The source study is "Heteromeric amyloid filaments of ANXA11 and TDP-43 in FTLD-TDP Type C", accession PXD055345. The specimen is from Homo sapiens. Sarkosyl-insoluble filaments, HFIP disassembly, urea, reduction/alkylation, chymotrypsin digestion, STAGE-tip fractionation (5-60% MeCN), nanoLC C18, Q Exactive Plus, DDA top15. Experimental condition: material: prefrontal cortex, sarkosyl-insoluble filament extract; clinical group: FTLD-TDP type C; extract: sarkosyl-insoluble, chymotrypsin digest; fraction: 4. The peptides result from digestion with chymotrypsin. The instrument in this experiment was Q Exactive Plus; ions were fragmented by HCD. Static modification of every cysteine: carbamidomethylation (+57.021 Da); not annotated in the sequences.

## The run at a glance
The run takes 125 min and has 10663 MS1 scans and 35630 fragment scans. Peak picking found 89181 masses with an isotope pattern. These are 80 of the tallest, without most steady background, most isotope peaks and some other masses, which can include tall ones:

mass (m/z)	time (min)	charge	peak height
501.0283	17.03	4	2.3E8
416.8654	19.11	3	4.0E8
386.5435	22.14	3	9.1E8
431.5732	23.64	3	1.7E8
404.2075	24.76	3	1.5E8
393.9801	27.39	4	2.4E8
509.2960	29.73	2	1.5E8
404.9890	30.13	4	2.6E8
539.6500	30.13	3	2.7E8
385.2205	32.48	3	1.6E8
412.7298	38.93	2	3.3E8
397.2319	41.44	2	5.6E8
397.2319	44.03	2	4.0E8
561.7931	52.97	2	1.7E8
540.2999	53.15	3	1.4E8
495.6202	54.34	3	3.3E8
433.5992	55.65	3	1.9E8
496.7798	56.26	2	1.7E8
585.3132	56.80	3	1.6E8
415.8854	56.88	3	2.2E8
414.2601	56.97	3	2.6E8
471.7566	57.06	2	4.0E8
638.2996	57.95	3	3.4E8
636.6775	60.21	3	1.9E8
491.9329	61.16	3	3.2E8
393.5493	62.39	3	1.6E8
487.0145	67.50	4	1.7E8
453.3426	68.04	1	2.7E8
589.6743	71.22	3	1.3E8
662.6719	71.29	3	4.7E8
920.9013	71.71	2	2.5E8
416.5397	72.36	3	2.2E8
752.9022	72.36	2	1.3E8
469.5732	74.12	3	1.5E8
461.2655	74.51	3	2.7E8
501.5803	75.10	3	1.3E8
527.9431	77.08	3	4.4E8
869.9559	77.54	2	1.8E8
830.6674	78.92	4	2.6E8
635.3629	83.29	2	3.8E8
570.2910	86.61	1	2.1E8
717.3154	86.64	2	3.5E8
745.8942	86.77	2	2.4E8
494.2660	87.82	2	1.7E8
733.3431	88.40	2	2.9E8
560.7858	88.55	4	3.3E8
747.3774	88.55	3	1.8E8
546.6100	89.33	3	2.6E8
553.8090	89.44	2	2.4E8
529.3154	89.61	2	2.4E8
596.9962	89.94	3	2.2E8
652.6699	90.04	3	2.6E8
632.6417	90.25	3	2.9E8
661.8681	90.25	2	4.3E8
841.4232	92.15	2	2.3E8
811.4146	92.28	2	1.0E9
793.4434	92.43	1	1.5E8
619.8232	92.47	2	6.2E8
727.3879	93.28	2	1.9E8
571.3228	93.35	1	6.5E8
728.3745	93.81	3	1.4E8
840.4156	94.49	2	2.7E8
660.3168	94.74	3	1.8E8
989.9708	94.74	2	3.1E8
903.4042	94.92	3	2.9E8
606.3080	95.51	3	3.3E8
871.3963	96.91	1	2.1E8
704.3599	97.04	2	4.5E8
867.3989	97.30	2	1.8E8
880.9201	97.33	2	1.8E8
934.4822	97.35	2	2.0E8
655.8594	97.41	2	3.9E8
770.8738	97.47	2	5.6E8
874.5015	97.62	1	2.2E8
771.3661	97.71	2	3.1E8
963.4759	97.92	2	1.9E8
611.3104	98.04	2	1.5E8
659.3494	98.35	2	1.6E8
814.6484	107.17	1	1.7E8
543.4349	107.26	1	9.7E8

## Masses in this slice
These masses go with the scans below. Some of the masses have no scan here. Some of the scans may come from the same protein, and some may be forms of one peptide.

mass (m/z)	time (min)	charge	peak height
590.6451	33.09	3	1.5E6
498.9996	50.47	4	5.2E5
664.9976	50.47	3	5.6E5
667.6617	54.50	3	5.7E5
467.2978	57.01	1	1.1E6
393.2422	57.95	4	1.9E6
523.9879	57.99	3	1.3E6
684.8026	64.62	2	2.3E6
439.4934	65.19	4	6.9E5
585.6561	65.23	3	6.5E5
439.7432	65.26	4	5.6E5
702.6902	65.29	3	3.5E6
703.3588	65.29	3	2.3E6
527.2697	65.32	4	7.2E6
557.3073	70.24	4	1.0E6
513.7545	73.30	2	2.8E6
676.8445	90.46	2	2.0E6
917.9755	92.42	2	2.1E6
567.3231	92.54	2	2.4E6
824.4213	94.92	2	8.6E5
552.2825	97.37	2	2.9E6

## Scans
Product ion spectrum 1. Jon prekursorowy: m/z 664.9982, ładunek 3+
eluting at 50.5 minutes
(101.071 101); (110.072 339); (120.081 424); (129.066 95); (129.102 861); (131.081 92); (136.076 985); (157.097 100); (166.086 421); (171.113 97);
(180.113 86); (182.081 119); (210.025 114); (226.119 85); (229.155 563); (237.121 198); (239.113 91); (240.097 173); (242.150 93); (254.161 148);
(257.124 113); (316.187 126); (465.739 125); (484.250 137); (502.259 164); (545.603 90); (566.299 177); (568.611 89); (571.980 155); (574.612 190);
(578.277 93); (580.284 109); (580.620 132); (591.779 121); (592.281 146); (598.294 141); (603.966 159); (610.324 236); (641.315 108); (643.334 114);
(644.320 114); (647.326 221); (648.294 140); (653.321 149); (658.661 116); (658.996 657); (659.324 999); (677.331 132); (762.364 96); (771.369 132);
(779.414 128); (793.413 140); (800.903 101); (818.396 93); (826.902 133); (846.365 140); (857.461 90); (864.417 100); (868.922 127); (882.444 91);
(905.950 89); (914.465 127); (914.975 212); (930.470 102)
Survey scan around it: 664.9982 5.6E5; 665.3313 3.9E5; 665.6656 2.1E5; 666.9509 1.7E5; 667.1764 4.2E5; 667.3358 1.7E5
Ion assignments:
- 166.086: y1 +F
- 237.121: y2 +A
- 566.299: y5 +NKS
- 793.413: y7 +VQ
- 930.470: y8 +H
- 465.739: y8++
- 868.922: y15++
- 257.124: b2 +QQ
- 771.369: b13++
- 914.465: b16++ +KSA
- 677.331: y6-NH3
- 239.113: b2-H2O
- 240.097: b2-NH3
- 846.365: b7-NH3
- 591.779: b10-H2O++
- 592.281: b10-NH3++
- 641.315: b11-H2O++
- 762.364: b13-H2O++
- 826.902: b14-NH3++
- 905.950: b16-NH3++
- 101.071: a1
- 658.996: parent-H2O+++
- 659.324: parent-NH3+++
- 110.072: immonium H
- 120.081: immonium F
Best hit: QQFKESDLSHVQNKSAF - 0.90
From: Heterogeneous nuclear ribonucleoprotein R (HNRNPR, O43390)

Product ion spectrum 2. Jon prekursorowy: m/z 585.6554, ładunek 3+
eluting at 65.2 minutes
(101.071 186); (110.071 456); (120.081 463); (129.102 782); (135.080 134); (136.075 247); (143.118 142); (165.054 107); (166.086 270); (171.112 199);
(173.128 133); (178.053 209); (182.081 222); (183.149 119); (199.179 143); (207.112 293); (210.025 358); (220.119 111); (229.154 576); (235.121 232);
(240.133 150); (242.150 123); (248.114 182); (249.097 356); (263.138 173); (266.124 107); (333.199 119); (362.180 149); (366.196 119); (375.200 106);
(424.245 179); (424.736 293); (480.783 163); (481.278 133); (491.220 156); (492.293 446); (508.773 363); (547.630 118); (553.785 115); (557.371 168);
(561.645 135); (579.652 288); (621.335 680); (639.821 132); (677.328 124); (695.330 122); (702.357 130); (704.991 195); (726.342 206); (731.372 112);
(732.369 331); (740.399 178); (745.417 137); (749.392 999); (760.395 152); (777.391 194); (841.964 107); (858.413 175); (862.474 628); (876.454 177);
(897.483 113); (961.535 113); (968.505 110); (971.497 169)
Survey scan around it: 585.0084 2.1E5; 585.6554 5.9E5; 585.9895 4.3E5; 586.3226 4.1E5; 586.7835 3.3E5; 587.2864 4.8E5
Ion assignments:
- 166.086: y1 +F
- 492.293: y4 +ARV
- 621.335: y5 +E
- 749.392: y6 +Q
- 375.200: y6++
- 862.474: y7 +L
- 961.535: y8 +V
- 481.278: y8++
- 745.417: y13++
- 266.124: b2 +QH
- 732.369: y6-NH3
- 366.196: y6-H2O++
- 248.114: b2-H2O
- 249.097: b2-NH3
- 362.180: b3-NH3
- 491.220: b4-NH3
- 777.391: b7-NH3
- 876.454: b8-NH3
- 101.071: a1
- 579.652: parent-H2O+++
- 143.118: int(AV-CO)
- 171.112: int(AV)
- 242.150: int(LQ)
- 110.071: immonium H
- 120.081: immonium F
Best hit: QHLEKSAVLQEARVF - 0.99
From: Coatomer subunit gamma-1 (COPG1, Q9Y678)

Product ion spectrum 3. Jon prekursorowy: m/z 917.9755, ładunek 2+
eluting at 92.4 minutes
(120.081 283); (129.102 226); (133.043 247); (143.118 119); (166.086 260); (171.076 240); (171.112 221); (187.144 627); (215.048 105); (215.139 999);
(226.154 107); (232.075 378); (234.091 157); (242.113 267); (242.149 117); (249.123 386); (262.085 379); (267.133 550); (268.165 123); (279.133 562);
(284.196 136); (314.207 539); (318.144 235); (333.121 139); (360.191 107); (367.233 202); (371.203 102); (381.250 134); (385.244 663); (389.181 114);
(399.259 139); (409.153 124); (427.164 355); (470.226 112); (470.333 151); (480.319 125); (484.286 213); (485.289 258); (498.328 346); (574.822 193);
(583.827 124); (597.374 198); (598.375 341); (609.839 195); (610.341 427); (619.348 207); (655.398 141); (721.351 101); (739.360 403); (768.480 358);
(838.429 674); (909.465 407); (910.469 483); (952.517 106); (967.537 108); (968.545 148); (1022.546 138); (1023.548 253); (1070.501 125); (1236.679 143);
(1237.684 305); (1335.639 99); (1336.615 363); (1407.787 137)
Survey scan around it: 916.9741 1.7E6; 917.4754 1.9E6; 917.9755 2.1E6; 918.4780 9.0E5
Ion assignments:
- 166.086: y1 +F
- 267.133: y2 +T
- 427.164: y3 +C
- 215.139: b2 +TL
- 314.207: b3 +V
- 385.244: b4 +A
- 498.328: b5 +L
- 967.537: b9
- 1236.679: b12 +PTA
- 249.123: y2-H2O
- 409.153: y3-H2O
- 367.233: b4-H2O
- 480.319: b5-H2O
- 609.839: b12-H2O++
- 187.144: a2
- 470.333: a5
- 143.118: int(VA-CO)
- 171.112: int(VA)
- 226.154: int(PK)
- 232.075: int(AC)
- 234.091: int(CT-CO)
- 242.149: int(AVA)
- 262.085: int(CT)
- 284.196: int(LVA)
- 333.121: int(ACT)
- 381.250: int(VALP)
- 470.226: int(PKED)
- 120.081: immonium F
- 133.043: immonium C(cam)
- 610.341: b12-H2O++ iso1
- 968.545: b9 iso1
- 1237.684: b12 iso1
Best hit: TLVALPKEDPTAVACTF picked at isotope +2 - 0.99
From: Coatomer subunit gamma-1 (COPG1, Q9Y678)

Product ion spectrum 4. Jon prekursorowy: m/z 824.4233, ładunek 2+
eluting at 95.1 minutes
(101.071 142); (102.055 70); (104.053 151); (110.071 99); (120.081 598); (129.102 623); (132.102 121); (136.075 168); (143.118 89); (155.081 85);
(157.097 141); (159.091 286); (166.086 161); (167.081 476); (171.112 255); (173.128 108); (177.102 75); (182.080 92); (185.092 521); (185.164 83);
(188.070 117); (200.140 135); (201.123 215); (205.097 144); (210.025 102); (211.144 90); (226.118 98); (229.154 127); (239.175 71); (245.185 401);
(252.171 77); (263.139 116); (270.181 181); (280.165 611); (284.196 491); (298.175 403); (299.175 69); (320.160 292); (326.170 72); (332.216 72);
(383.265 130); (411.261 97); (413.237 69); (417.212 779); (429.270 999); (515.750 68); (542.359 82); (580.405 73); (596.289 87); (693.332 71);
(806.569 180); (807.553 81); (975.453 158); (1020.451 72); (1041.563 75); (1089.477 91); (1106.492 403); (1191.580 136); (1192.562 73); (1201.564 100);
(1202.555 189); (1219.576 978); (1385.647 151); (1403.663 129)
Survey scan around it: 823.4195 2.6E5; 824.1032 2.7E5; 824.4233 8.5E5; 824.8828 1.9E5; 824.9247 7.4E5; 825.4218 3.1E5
Ion assignments:
- 132.102: y1 +L
- 245.185: y2 +I
- 332.216: y3 +S
- 429.270: y4 +P
- 542.359: y5 +L
- 200.140: b2 +AK
- 975.453: b9
- 1106.492: b10 +M
- 1219.576: b11 +L
- 1403.663: b13 +PS
- 411.261: y4-H2O
- 1089.477: b10-NH3
- 1201.564: b11-H2O
- 1202.555: b11-NH3
- 1385.647: b13-H2O
- 693.332: b13-H2O++
- 1191.580: a11
- 280.165: int(LPS-H2O)
- 298.175: int(LPS)
- 101.071: immonium Q
- 102.055: immonium E
- 104.053: immonium M
- 120.081: immonium F
Best hit: AKFGAQNEEMLPSIL - 0.98
From: Coatomer subunit gamma-1 (COPG1, Q9Y678)

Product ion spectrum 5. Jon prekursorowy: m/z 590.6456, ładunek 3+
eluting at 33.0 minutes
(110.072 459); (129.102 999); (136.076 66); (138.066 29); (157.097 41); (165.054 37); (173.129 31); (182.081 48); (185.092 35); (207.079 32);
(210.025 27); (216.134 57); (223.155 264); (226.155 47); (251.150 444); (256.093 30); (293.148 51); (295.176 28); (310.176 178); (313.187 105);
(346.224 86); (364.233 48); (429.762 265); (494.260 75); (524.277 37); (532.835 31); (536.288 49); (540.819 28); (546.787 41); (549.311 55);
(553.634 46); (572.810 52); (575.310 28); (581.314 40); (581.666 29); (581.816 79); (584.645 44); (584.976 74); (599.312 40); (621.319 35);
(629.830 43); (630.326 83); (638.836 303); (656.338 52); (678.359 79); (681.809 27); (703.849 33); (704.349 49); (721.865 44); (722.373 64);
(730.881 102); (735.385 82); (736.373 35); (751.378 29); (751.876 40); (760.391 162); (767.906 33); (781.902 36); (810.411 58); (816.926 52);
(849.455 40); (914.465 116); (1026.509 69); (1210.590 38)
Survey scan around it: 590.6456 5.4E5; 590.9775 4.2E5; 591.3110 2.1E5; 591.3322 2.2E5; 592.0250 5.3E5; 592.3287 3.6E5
Ion assignments:
- 182.081: y1 +Y
- 310.176: y2 +K
- 494.260: y4 +PS
- 810.411: y7 +TTN
- 546.787: y10++ +GPK
- 703.849: y13++ +GQE
- 760.391: y14++ +L
- 816.926: y15++ +L
- 251.150: b2 +HL
- 364.233: b3 +L
- 549.311: b5 +GQ
- 678.359: b6 +E
- 735.385: b7 +G
- 581.816: b11++
- 638.836: b12++ +N
- 730.881: b14++ +PS
- 293.148: y2-NH3
- 751.378: y14-H2O++
- 751.876: y14-NH3++
- 346.224: b3-H2O
- 572.810: b11-H2O++
- 629.830: b12-H2O++
- 630.326: b12-NH3++
- 721.865: b14-H2O++
- 722.373: b14-NH3++
- 223.155: a2
- 584.645: parent-H2O+++
- 584.976: parent-NH3+++
- 157.097: int(PS-CO)
- 185.092: int(PS)
- 216.134: int(SK)
- 226.155: int(PK)
- 295.176: int(PSK-H2O)
- 313.187: int(PSK)
- 110.072: immonium H
- 136.076: immonium Y
- 704.349: y13++ iso1
Best hit: HLLGQEGPKTTNPSKY - 0.99
From: Coatomer subunit gamma-1 (COPG1, Q9Y678)

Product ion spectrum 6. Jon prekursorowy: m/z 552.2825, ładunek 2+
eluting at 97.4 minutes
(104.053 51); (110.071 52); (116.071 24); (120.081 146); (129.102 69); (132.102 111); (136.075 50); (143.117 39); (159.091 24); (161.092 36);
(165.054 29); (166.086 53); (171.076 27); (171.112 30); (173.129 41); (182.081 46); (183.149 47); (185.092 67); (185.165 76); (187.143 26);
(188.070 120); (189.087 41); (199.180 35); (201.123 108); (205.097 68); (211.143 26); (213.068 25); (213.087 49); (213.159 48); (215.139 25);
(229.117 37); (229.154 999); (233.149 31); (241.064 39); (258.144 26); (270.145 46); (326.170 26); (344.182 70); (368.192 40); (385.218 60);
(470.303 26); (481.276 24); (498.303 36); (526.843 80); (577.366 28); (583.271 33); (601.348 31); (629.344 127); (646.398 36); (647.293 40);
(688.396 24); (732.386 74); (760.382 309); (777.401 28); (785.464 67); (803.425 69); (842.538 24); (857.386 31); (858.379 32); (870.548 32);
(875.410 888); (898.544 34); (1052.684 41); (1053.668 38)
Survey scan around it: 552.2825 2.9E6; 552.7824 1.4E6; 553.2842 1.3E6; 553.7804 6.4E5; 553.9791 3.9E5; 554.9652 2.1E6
Ion assignments:
- 132.102: y1 +L
- 229.154: y2 +P
- 344.182: y3 +D
- 229.117: b2 +DL
- 385.218: b3 +R
- 498.303: b4 +L
- 629.344: b5 +M
- 760.382: b6 +M
- 875.410: b7 +D
- 211.143: y2-H2O
- 326.170: y3-H2O
- 368.192: b3-NH3
- 481.276: b4-NH3
- 858.379: b7-NH3
- 201.123: a2
- 601.348: a5
- 732.386: a6
- 185.092: int(DP-CO)
- 213.087: int(DP)
- 104.053: immonium M
Best hit: DLRLMMDPL - 0.99
From: Heterogeneous nuclear ribonucleoprotein R (HNRNPR, O43390) (or a close relative)

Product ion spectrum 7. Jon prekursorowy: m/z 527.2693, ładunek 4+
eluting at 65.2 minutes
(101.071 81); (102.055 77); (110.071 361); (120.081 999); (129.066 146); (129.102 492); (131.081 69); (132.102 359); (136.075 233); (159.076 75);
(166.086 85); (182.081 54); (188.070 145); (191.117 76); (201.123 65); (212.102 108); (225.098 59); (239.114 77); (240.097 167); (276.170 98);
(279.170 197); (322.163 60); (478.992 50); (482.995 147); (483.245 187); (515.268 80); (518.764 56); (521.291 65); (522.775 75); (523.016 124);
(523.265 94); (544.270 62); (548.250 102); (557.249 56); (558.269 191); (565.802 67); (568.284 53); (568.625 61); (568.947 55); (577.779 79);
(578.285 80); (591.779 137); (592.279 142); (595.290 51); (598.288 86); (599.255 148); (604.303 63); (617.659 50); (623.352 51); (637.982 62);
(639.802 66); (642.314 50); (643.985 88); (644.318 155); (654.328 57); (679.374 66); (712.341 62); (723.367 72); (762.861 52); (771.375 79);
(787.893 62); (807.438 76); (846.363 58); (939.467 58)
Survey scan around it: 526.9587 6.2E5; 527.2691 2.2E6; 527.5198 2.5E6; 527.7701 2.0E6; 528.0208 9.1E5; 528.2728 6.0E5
Compared with scan 1, the neutral mass is about 113.08 Da heavier. The peaks in common include scan 1's b13++. Moved by the same mass: scan 1's y1 to 279.170 (y2 here), y5 to 679.374 (y6 here).
Ion assignments:
- 132.102: y1 +L
- 279.170: y2 +F
- 679.374: y6
- 807.438: y7 +Q
- 565.802: y10++ +SHV
- 723.367: y13++ +SDL
- 787.893: y14++ +E
- 771.375: b13++
- 239.114: b2-H2O
- 240.097: b2-NH3
- 515.268: b4-NH3
- 322.163: b5-H2O++
- 846.363: b7-NH3
- 591.779: b10-H2O++
- 592.279: b10-NH3++
- 762.861: b13-NH3++
- 101.071: a1
- 522.775: parent-H2O++++
- 523.016: parent-NH3++++
- 131.081: int(SA-CO)
- 159.076: int(SA)
- 201.123: int(LS)
- 225.098: int(SH)
- 276.170: int(FK)
- 102.055: immonium E
- 110.071: immonium H
- 120.081: immonium F
- 523.265: parent-NH3++++ iso1
Best hit: QQFKESDLSHVQNKSAFL - 0.90
From: Heterogeneous nuclear ribonucleoprotein R (HNRNPR, O43390)

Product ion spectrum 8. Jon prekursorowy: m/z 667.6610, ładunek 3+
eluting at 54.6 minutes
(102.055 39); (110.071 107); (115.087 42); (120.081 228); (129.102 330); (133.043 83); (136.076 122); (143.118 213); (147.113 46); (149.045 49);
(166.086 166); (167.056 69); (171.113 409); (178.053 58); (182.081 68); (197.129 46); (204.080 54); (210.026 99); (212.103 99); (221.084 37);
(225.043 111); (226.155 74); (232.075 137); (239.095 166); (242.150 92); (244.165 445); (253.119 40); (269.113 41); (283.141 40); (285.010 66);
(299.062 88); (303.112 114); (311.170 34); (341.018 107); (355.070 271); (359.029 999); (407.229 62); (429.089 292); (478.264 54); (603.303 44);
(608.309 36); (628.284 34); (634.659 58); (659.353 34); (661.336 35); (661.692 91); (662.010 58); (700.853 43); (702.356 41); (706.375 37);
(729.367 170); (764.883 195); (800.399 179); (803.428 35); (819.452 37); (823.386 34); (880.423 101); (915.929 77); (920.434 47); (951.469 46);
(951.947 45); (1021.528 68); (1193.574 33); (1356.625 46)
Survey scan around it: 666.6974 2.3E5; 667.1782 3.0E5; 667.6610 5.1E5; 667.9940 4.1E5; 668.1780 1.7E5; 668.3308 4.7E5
Ion assignments:
- 147.113: y1 +K
- 244.165: y2 +P
- 407.229: y3 +Y
- 478.264: y4 +A
- 706.375: y6 +VE
- 819.452: y7 +I
- 1021.528: y9 +AM
- 608.309: y11++ +GH
- 700.853: y13++ +GQ
- 729.367: y14++ +G
- 764.883: y15++ +A
- 800.399: y16++ +A
- 880.423: y17++ +C
- 915.929: y18++ +A
- 171.113: b2 +VA
- 242.150: b3 +A
- 129.102: y1-H2O
- 226.155: y2-H2O
- 143.118: a2
- 303.112: int(AAC)
- 102.055: immonium E
- 110.071: immonium H
- 133.043: immonium C(cam)
- 136.076: immonium Y
Best hit: VAACAAGGQGHAMIVEAYPK - 0.99
From: Trifunctional enzyme subunit beta, mitochondrial (HADHB, P55084)

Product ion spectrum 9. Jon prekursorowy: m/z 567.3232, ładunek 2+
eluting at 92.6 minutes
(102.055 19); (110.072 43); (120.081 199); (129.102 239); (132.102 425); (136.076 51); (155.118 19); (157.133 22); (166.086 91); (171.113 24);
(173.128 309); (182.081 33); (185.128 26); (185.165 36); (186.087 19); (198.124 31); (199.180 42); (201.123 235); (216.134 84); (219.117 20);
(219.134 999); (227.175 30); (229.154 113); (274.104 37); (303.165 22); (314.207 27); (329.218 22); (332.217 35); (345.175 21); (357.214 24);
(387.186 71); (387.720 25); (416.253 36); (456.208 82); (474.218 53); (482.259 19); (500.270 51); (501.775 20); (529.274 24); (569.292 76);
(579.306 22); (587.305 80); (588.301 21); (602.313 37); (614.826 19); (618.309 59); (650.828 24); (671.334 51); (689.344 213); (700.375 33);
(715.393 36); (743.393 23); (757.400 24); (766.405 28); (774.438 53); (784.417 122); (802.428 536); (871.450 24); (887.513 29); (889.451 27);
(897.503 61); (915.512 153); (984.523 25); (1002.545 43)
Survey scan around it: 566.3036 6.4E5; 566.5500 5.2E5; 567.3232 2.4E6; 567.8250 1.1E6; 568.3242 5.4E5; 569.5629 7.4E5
Ion assignments:
- 132.102: y1 +L
- 219.134: y2 +S
- 332.217: y3 +I
- 216.134: b2 +SK
- 303.165: b3 +S
- 416.253: b4 +L
- 618.309: b6 +SD
- 689.344: b7 +A
- 345.175: b7++
- 802.428: b8 +L
- 915.512: b9 +I
- 1002.545: b10 +S
- 501.775: b10++
- 201.123: y2-H2O
- 314.207: y3-H2O
- 198.124: b2-H2O
- 671.334: b7-H2O
- 784.417: b8-H2O
- 897.503: b9-H2O
- 774.438: a8
- 887.513: a9
- 157.133: int(AL-CO)
- 185.128: int(AL)
- 199.180: int(LI-CO)
- 227.175: int(LI)
- 274.104: int(SDA)
- 329.218: int(KSL)
- 387.186: int(LSDA)
Best hit: SKSLSDALISL - 0.90

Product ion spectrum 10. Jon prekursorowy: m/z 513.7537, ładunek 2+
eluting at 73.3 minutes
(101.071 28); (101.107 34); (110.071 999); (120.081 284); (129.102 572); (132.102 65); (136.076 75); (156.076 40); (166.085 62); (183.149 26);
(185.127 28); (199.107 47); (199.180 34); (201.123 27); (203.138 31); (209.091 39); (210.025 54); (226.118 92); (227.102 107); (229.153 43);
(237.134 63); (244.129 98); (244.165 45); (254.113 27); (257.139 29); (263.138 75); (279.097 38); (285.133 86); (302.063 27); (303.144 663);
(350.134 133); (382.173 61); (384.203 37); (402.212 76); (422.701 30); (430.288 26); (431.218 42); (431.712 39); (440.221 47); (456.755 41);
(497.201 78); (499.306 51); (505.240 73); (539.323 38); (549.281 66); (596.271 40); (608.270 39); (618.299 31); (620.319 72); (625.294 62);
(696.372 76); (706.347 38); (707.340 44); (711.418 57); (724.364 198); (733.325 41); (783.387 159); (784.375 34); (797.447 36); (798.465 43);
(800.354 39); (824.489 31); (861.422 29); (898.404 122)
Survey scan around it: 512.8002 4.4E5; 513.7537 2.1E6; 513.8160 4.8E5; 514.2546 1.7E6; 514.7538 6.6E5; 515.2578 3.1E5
Ion assignments:
- 166.085: y1 +F
- 303.144: y2 +H
- 402.212: y3 +V
- 549.281: y4 +F
- 620.319: y5 +A
- 783.387: y6 +Y
- 898.404: y7 +D
- 244.129: b2 +KD
- 625.294: b5 +YAF
- 724.364: b6 +V
- 861.422: b7 +H
- 431.218: b7++
- 285.133: y2-H2O
- 384.203: y3-H2O
- 226.118: b2-H2O
- 227.102: b2-NH3
- 608.270: b5-NH3
- 706.347: b6-H2O
- 707.340: b6-NH3
- 422.701: b7-NH3++
- 101.107: a1
- 696.372: a6
- 505.240: parent-NH3++
- 237.134: int(VH)
- 279.097: int(DY)
- 350.134: int(DYA)
- 382.173: int(YAF)
- 497.201: int(DYAF)
- 110.071: immonium H
- 120.081: immonium F
- 136.076: immonium Y
Best hit: KDYAFVHF - 0.99
From: Heterogeneous nuclear ribonucleoprotein R (HNRNPR, O43390)

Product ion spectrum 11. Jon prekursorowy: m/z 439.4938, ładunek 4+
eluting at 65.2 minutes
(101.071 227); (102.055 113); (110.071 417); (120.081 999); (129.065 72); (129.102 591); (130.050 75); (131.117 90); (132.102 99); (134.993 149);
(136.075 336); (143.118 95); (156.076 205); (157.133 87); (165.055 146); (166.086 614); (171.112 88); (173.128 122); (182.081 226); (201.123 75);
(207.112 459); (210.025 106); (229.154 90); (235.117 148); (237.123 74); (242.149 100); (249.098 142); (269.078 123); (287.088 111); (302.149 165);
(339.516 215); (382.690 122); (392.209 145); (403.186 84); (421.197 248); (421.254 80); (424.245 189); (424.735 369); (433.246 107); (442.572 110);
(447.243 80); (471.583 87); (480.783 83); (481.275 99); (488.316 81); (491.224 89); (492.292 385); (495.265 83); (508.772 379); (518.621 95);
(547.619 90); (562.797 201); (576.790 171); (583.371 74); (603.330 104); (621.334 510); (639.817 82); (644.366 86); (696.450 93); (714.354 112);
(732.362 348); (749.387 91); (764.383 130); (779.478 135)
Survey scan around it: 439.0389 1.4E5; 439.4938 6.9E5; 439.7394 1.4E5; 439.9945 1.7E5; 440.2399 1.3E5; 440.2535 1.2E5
The same neutral mass as scan 2, in a different charge state and at about the same time. Recurring here: scan 2's y1, y4, y5, y6 and y8++.
Ion assignments:
- 166.086: y1 +F
- 421.254: y3 +RV
- 492.292: y4 +A
- 621.334: y5 +E
- 749.387: y6 +Q
- 481.275: y8++ +VL
- 447.243: b8++
- 732.362: y6-NH3
- 249.098: b2-NH3
- 491.224: b4-NH3
- 101.071: a1
- 102.055: immonium E
- 110.071: immonium H
- 120.081: immonium F
Best hit: QHLEKSAVLQEARVF - 0.99
From: Coatomer subunit gamma-1 (COPG1, Q9Y678)

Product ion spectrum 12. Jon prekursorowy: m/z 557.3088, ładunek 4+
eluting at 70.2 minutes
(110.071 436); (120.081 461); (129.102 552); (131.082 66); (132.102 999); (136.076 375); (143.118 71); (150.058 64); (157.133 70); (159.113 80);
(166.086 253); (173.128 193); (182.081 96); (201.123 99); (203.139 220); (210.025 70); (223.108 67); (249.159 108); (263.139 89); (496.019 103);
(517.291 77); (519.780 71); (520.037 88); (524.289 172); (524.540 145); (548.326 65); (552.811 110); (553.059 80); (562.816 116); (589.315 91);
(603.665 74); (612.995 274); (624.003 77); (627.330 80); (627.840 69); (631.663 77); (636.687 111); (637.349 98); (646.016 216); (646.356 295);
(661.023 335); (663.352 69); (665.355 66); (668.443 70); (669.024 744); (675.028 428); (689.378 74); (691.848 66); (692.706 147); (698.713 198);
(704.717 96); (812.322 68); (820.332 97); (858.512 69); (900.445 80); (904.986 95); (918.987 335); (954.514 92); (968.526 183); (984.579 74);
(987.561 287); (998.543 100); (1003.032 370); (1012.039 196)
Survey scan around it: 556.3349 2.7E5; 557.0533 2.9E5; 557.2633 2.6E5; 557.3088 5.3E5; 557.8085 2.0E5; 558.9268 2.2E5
Ion assignments:
- 132.102: y1 +L
- 203.139: y2 +A
- 517.291: y6
- 704.717: y19+++
- 646.356: b5
- 858.512: b7 +VL
- 987.561: b8 +E
- 562.816: b9++ +H
- 627.330: b10++ +E
- 691.848: b11++ +E
- 589.315: b15+++
- 918.987: b16++ +A
- 612.995: b16+++
- 968.526: b17++ +V
- 646.016: b17+++
- 1012.039: b18++ +S
- 675.028: b18+++
- 698.713: b19+++ +A
- 1003.032: b18-H2O++
- 249.159: a2
- 110.071: immonium H
- 136.076: immonium Y
Best hit: IYNRVVLEHEEVRAGAVSAL picked at isotope +1 - 0.99
From: Coatomer subunit gamma-1 (COPG1, Q9Y678)

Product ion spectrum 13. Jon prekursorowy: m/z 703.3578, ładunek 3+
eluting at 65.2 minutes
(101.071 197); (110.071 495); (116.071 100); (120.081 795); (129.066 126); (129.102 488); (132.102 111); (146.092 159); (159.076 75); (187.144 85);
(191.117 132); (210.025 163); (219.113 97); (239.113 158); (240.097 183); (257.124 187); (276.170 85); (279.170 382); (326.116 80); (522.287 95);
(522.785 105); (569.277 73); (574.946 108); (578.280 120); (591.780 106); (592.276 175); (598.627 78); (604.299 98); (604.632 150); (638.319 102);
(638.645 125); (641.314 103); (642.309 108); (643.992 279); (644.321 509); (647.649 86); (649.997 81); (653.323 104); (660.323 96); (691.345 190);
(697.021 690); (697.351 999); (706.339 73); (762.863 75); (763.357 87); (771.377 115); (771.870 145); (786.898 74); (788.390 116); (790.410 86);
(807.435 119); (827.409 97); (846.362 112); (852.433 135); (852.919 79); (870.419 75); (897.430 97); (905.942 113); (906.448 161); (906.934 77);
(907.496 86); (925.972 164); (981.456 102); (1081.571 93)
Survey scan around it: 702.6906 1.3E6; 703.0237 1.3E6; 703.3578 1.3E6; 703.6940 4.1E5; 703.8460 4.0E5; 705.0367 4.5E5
Ion assignments:
- 132.102: y1 +L
- 279.170: y2 +F
- 907.496: y8
- 522.785: y9++ +H
- 788.390: y14++
- 852.433: y15++ +K
- 925.972: y16++ +F
- 257.124: b2 +QQ
- 771.870: b13++
- 790.410: y7-H2O
- 239.113: b2-H2O
- 240.097: b2-NH3
- 846.362: b7-NH3
- 591.780: b10-H2O++
- 592.276: b10-NH3++
- 641.314: b11-H2O++
- 762.863: b13-H2O++
- 763.357: b13-NH3++
- 827.409: b14-NH3++
- 870.419: b15-H2O++
- 905.942: b16-H2O++
- 906.448: b16-NH3++
- 101.071: a1
- 697.021: parent-H2O+++
- 697.351: parent-NH3+++
- 159.076: int(SA)
- 191.117: int(AF-CO)
- 219.113: int(AF)
- 276.170: int(FK)
- 110.071: immonium H
- 120.081: immonium F
Best hit: QQFKESDLSHVQN[Deamidated]KSAFL picked at isotope +1 - 0.60; alternatively QQFKESDLSHVQNKSAFL picked at isotope +2 - 0.20; alternatively QQFKESDLSHVQ[Deamidated]NKSAFL picked at isotope +1 - 0.10
Deamidation and a 13C precursor both add about 1 Da.
From: Heterogeneous nuclear ribonucleoprotein R (HNRNPR, O43390)

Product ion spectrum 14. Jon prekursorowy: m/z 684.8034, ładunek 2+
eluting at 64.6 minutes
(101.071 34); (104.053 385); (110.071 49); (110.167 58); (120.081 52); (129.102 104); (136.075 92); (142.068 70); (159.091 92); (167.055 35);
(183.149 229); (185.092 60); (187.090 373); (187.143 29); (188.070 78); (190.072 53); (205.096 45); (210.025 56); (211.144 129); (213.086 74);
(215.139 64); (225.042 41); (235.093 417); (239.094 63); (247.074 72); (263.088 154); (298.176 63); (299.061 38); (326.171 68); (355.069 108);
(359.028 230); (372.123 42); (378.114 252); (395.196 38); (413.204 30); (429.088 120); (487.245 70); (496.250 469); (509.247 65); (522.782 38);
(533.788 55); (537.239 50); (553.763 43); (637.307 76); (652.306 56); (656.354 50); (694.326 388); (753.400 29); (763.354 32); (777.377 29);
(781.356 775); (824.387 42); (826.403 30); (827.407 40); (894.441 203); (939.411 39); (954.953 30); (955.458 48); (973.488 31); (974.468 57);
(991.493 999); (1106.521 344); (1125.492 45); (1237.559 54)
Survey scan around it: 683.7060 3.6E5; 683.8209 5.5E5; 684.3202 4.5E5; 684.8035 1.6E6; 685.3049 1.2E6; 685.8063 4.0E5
Ion assignments:
- 509.247: y4
- 637.307: y5 +Q
- 694.326: y6 +G
- 781.356: y7 +S
- 894.441: y8 +L
- 991.493: y9 +P
- 496.250: y9++
- 1106.521: y10 +D
- 553.763: y10++
- 1237.559: y11 +M
- 263.088: b2 +MM
- 378.114: b3 +D
- 763.354: y7-H2O
- 973.488: y9-H2O
- 974.468: y9-NH3
- 487.245: y9-H2O++
- 235.093: a2
- 183.149: int(PL-CO)
- 185.092: int(DP-CO)
- 211.144: int(PL)
- 213.086: int(DP)
- 247.074: int(MD)
- 298.176: int(PLS)
- 326.171: int(DPL)
- 413.204: int(DPLS)
- 101.071: immonium Q
- 104.053: immonium M
- 136.075: immonium Y
Best hit: MMDPLSGQNRGY - 0.99
From: Heterogeneous nuclear ribonucleoprotein R (HNRNPR, O43390)

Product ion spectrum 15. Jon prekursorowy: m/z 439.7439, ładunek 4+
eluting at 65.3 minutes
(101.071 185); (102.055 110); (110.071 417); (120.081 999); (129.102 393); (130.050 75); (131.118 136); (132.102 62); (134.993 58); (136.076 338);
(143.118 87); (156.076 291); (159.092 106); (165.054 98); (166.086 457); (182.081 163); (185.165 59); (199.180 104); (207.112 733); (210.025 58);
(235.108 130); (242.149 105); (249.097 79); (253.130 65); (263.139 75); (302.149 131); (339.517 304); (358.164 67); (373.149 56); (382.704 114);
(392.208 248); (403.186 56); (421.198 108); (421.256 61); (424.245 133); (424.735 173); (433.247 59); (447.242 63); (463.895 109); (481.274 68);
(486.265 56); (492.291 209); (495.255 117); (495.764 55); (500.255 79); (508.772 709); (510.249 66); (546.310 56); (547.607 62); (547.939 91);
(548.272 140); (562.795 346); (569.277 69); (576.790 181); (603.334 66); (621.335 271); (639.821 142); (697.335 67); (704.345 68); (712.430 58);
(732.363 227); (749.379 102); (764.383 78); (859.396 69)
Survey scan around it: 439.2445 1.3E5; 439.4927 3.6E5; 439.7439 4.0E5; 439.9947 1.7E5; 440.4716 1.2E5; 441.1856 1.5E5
Ion assignments:
- 166.086: y1 +F
- 421.256: y3 +RV
- 492.291: y4 +A
- 621.335: y5 +E
- 749.379: y6 +Q
- 481.274: y8++ +VL
- 447.242: b8++
- 603.334: y5-H2O
- 732.363: y6-NH3
- 249.097: b2-NH3
- 101.071: a1
- 102.055: immonium E
- 110.071: immonium H
- 120.081: immonium F
Best hit: QHLEKSAVLQEARVF picked at isotope +1 - 0.99
From: Coatomer subunit gamma-1 (COPG1, Q9Y678)

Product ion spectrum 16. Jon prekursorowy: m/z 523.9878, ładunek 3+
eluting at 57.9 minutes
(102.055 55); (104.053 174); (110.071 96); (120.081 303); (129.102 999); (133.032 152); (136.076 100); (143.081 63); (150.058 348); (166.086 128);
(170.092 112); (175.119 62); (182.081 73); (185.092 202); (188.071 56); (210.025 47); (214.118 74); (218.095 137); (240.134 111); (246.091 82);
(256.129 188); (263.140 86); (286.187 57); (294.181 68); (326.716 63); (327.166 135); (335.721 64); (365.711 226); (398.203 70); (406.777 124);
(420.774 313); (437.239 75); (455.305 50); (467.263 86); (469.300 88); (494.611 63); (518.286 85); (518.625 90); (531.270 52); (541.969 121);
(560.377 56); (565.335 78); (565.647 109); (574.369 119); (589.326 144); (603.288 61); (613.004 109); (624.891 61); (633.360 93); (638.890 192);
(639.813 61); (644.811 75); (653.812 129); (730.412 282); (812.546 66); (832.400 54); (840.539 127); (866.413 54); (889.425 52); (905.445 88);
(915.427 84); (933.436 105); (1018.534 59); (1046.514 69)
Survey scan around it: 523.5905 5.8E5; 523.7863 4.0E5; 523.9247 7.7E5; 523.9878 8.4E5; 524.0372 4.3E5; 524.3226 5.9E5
Ion assignments:
- 166.086: y1 +F
- 294.181: y2 +K
- 633.360: y5 +PLE
- 730.412: y6 +P
- 365.711: y6++
- 286.187: b5++
- 335.721: b6++ +V
- 840.539: b8 +GL
- 420.774: b8++
- 469.300: b9++ +P
- 574.369: b11++ +PL
- 638.890: b12++ +E
- 326.716: b6-H2O++
- 812.546: a8
- 437.239: int(PPLE)
- 565.335: int(PPLEK)
- 102.055: immonium E
- 120.081: immonium F
Best hit: GRKTKVGLPPLEKF - 0.99
From: Trifunctional enzyme subunit beta, mitochondrial (HADHB, P55084)

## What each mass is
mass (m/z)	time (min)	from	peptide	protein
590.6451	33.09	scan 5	HLLGQEGPKTTNPSKY	COPG1
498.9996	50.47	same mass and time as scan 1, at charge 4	QQFKESDLSHVQNKSAF	HNRNPR
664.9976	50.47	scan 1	QQFKESDLSHVQNKSAF	HNRNPR
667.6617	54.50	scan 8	VAACAAGGQGHAMIVEAYPK	HADHB
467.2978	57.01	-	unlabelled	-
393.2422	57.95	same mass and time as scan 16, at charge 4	GRKTKVGLPPLEKF	HADHB
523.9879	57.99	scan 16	GRKTKVGLPPLEKF	HADHB
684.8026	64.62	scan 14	MMDPLSGQNRGY	HNRNPR
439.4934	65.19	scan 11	QHLEKSAVLQEARVF	COPG1
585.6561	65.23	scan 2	QHLEKSAVLQEARVF	COPG1
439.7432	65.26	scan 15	QHLEKSAVLQEARVF picked at isotope +1	COPG1
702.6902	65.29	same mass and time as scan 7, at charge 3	QQFKESDLSHVQNKSAFL	HNRNPR
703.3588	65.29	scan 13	QQFKESDLSHVQN[Deamidated]KSAFL picked at isotope +1 (uncertain)	HNRNPR
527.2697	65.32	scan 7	QQFKESDLSHVQNKSAFL	HNRNPR
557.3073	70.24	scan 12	IYNRVVLEHEEVRAGAVSAL picked at isotope +1	COPG1
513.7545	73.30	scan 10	KDYAFVHF	HNRNPR
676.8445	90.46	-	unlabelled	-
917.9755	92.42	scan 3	TLVALPKEDPTAVACTF picked at isotope +2	COPG1
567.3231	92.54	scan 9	SKSLSDALISL	-
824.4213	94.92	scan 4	AKFGAQNEEMLPSIL	COPG1
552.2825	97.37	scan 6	DLRLMMDPL	HNRNPR (or a close relative)

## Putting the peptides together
- Scans 1, 6, 7, 10, 13 and 14: 5 peptides of Heterogeneous nuclear ribonucleoprotein R (HNRNPR, O43390). These scans cover residues 81-98, 193-208 and 374-381 of its 633 residues. 1 of the peptides could also come from a close relative.
- Scans 2, 3, 4, 5, 11, 12 and 15: 5 peptides of Coatomer subunit gamma-1 (COPG1, Q9Y678). These scans cover residues 20-34, 457-472, 476-510 and 708-724 of its 874 residues.
- Scans 8 and 16: 2 peptides of Trifunctional enzyme subunit beta, mitochondrial (HADHB, P55084). These scans cover residues 404-417 and 455-474 of its 474 residues.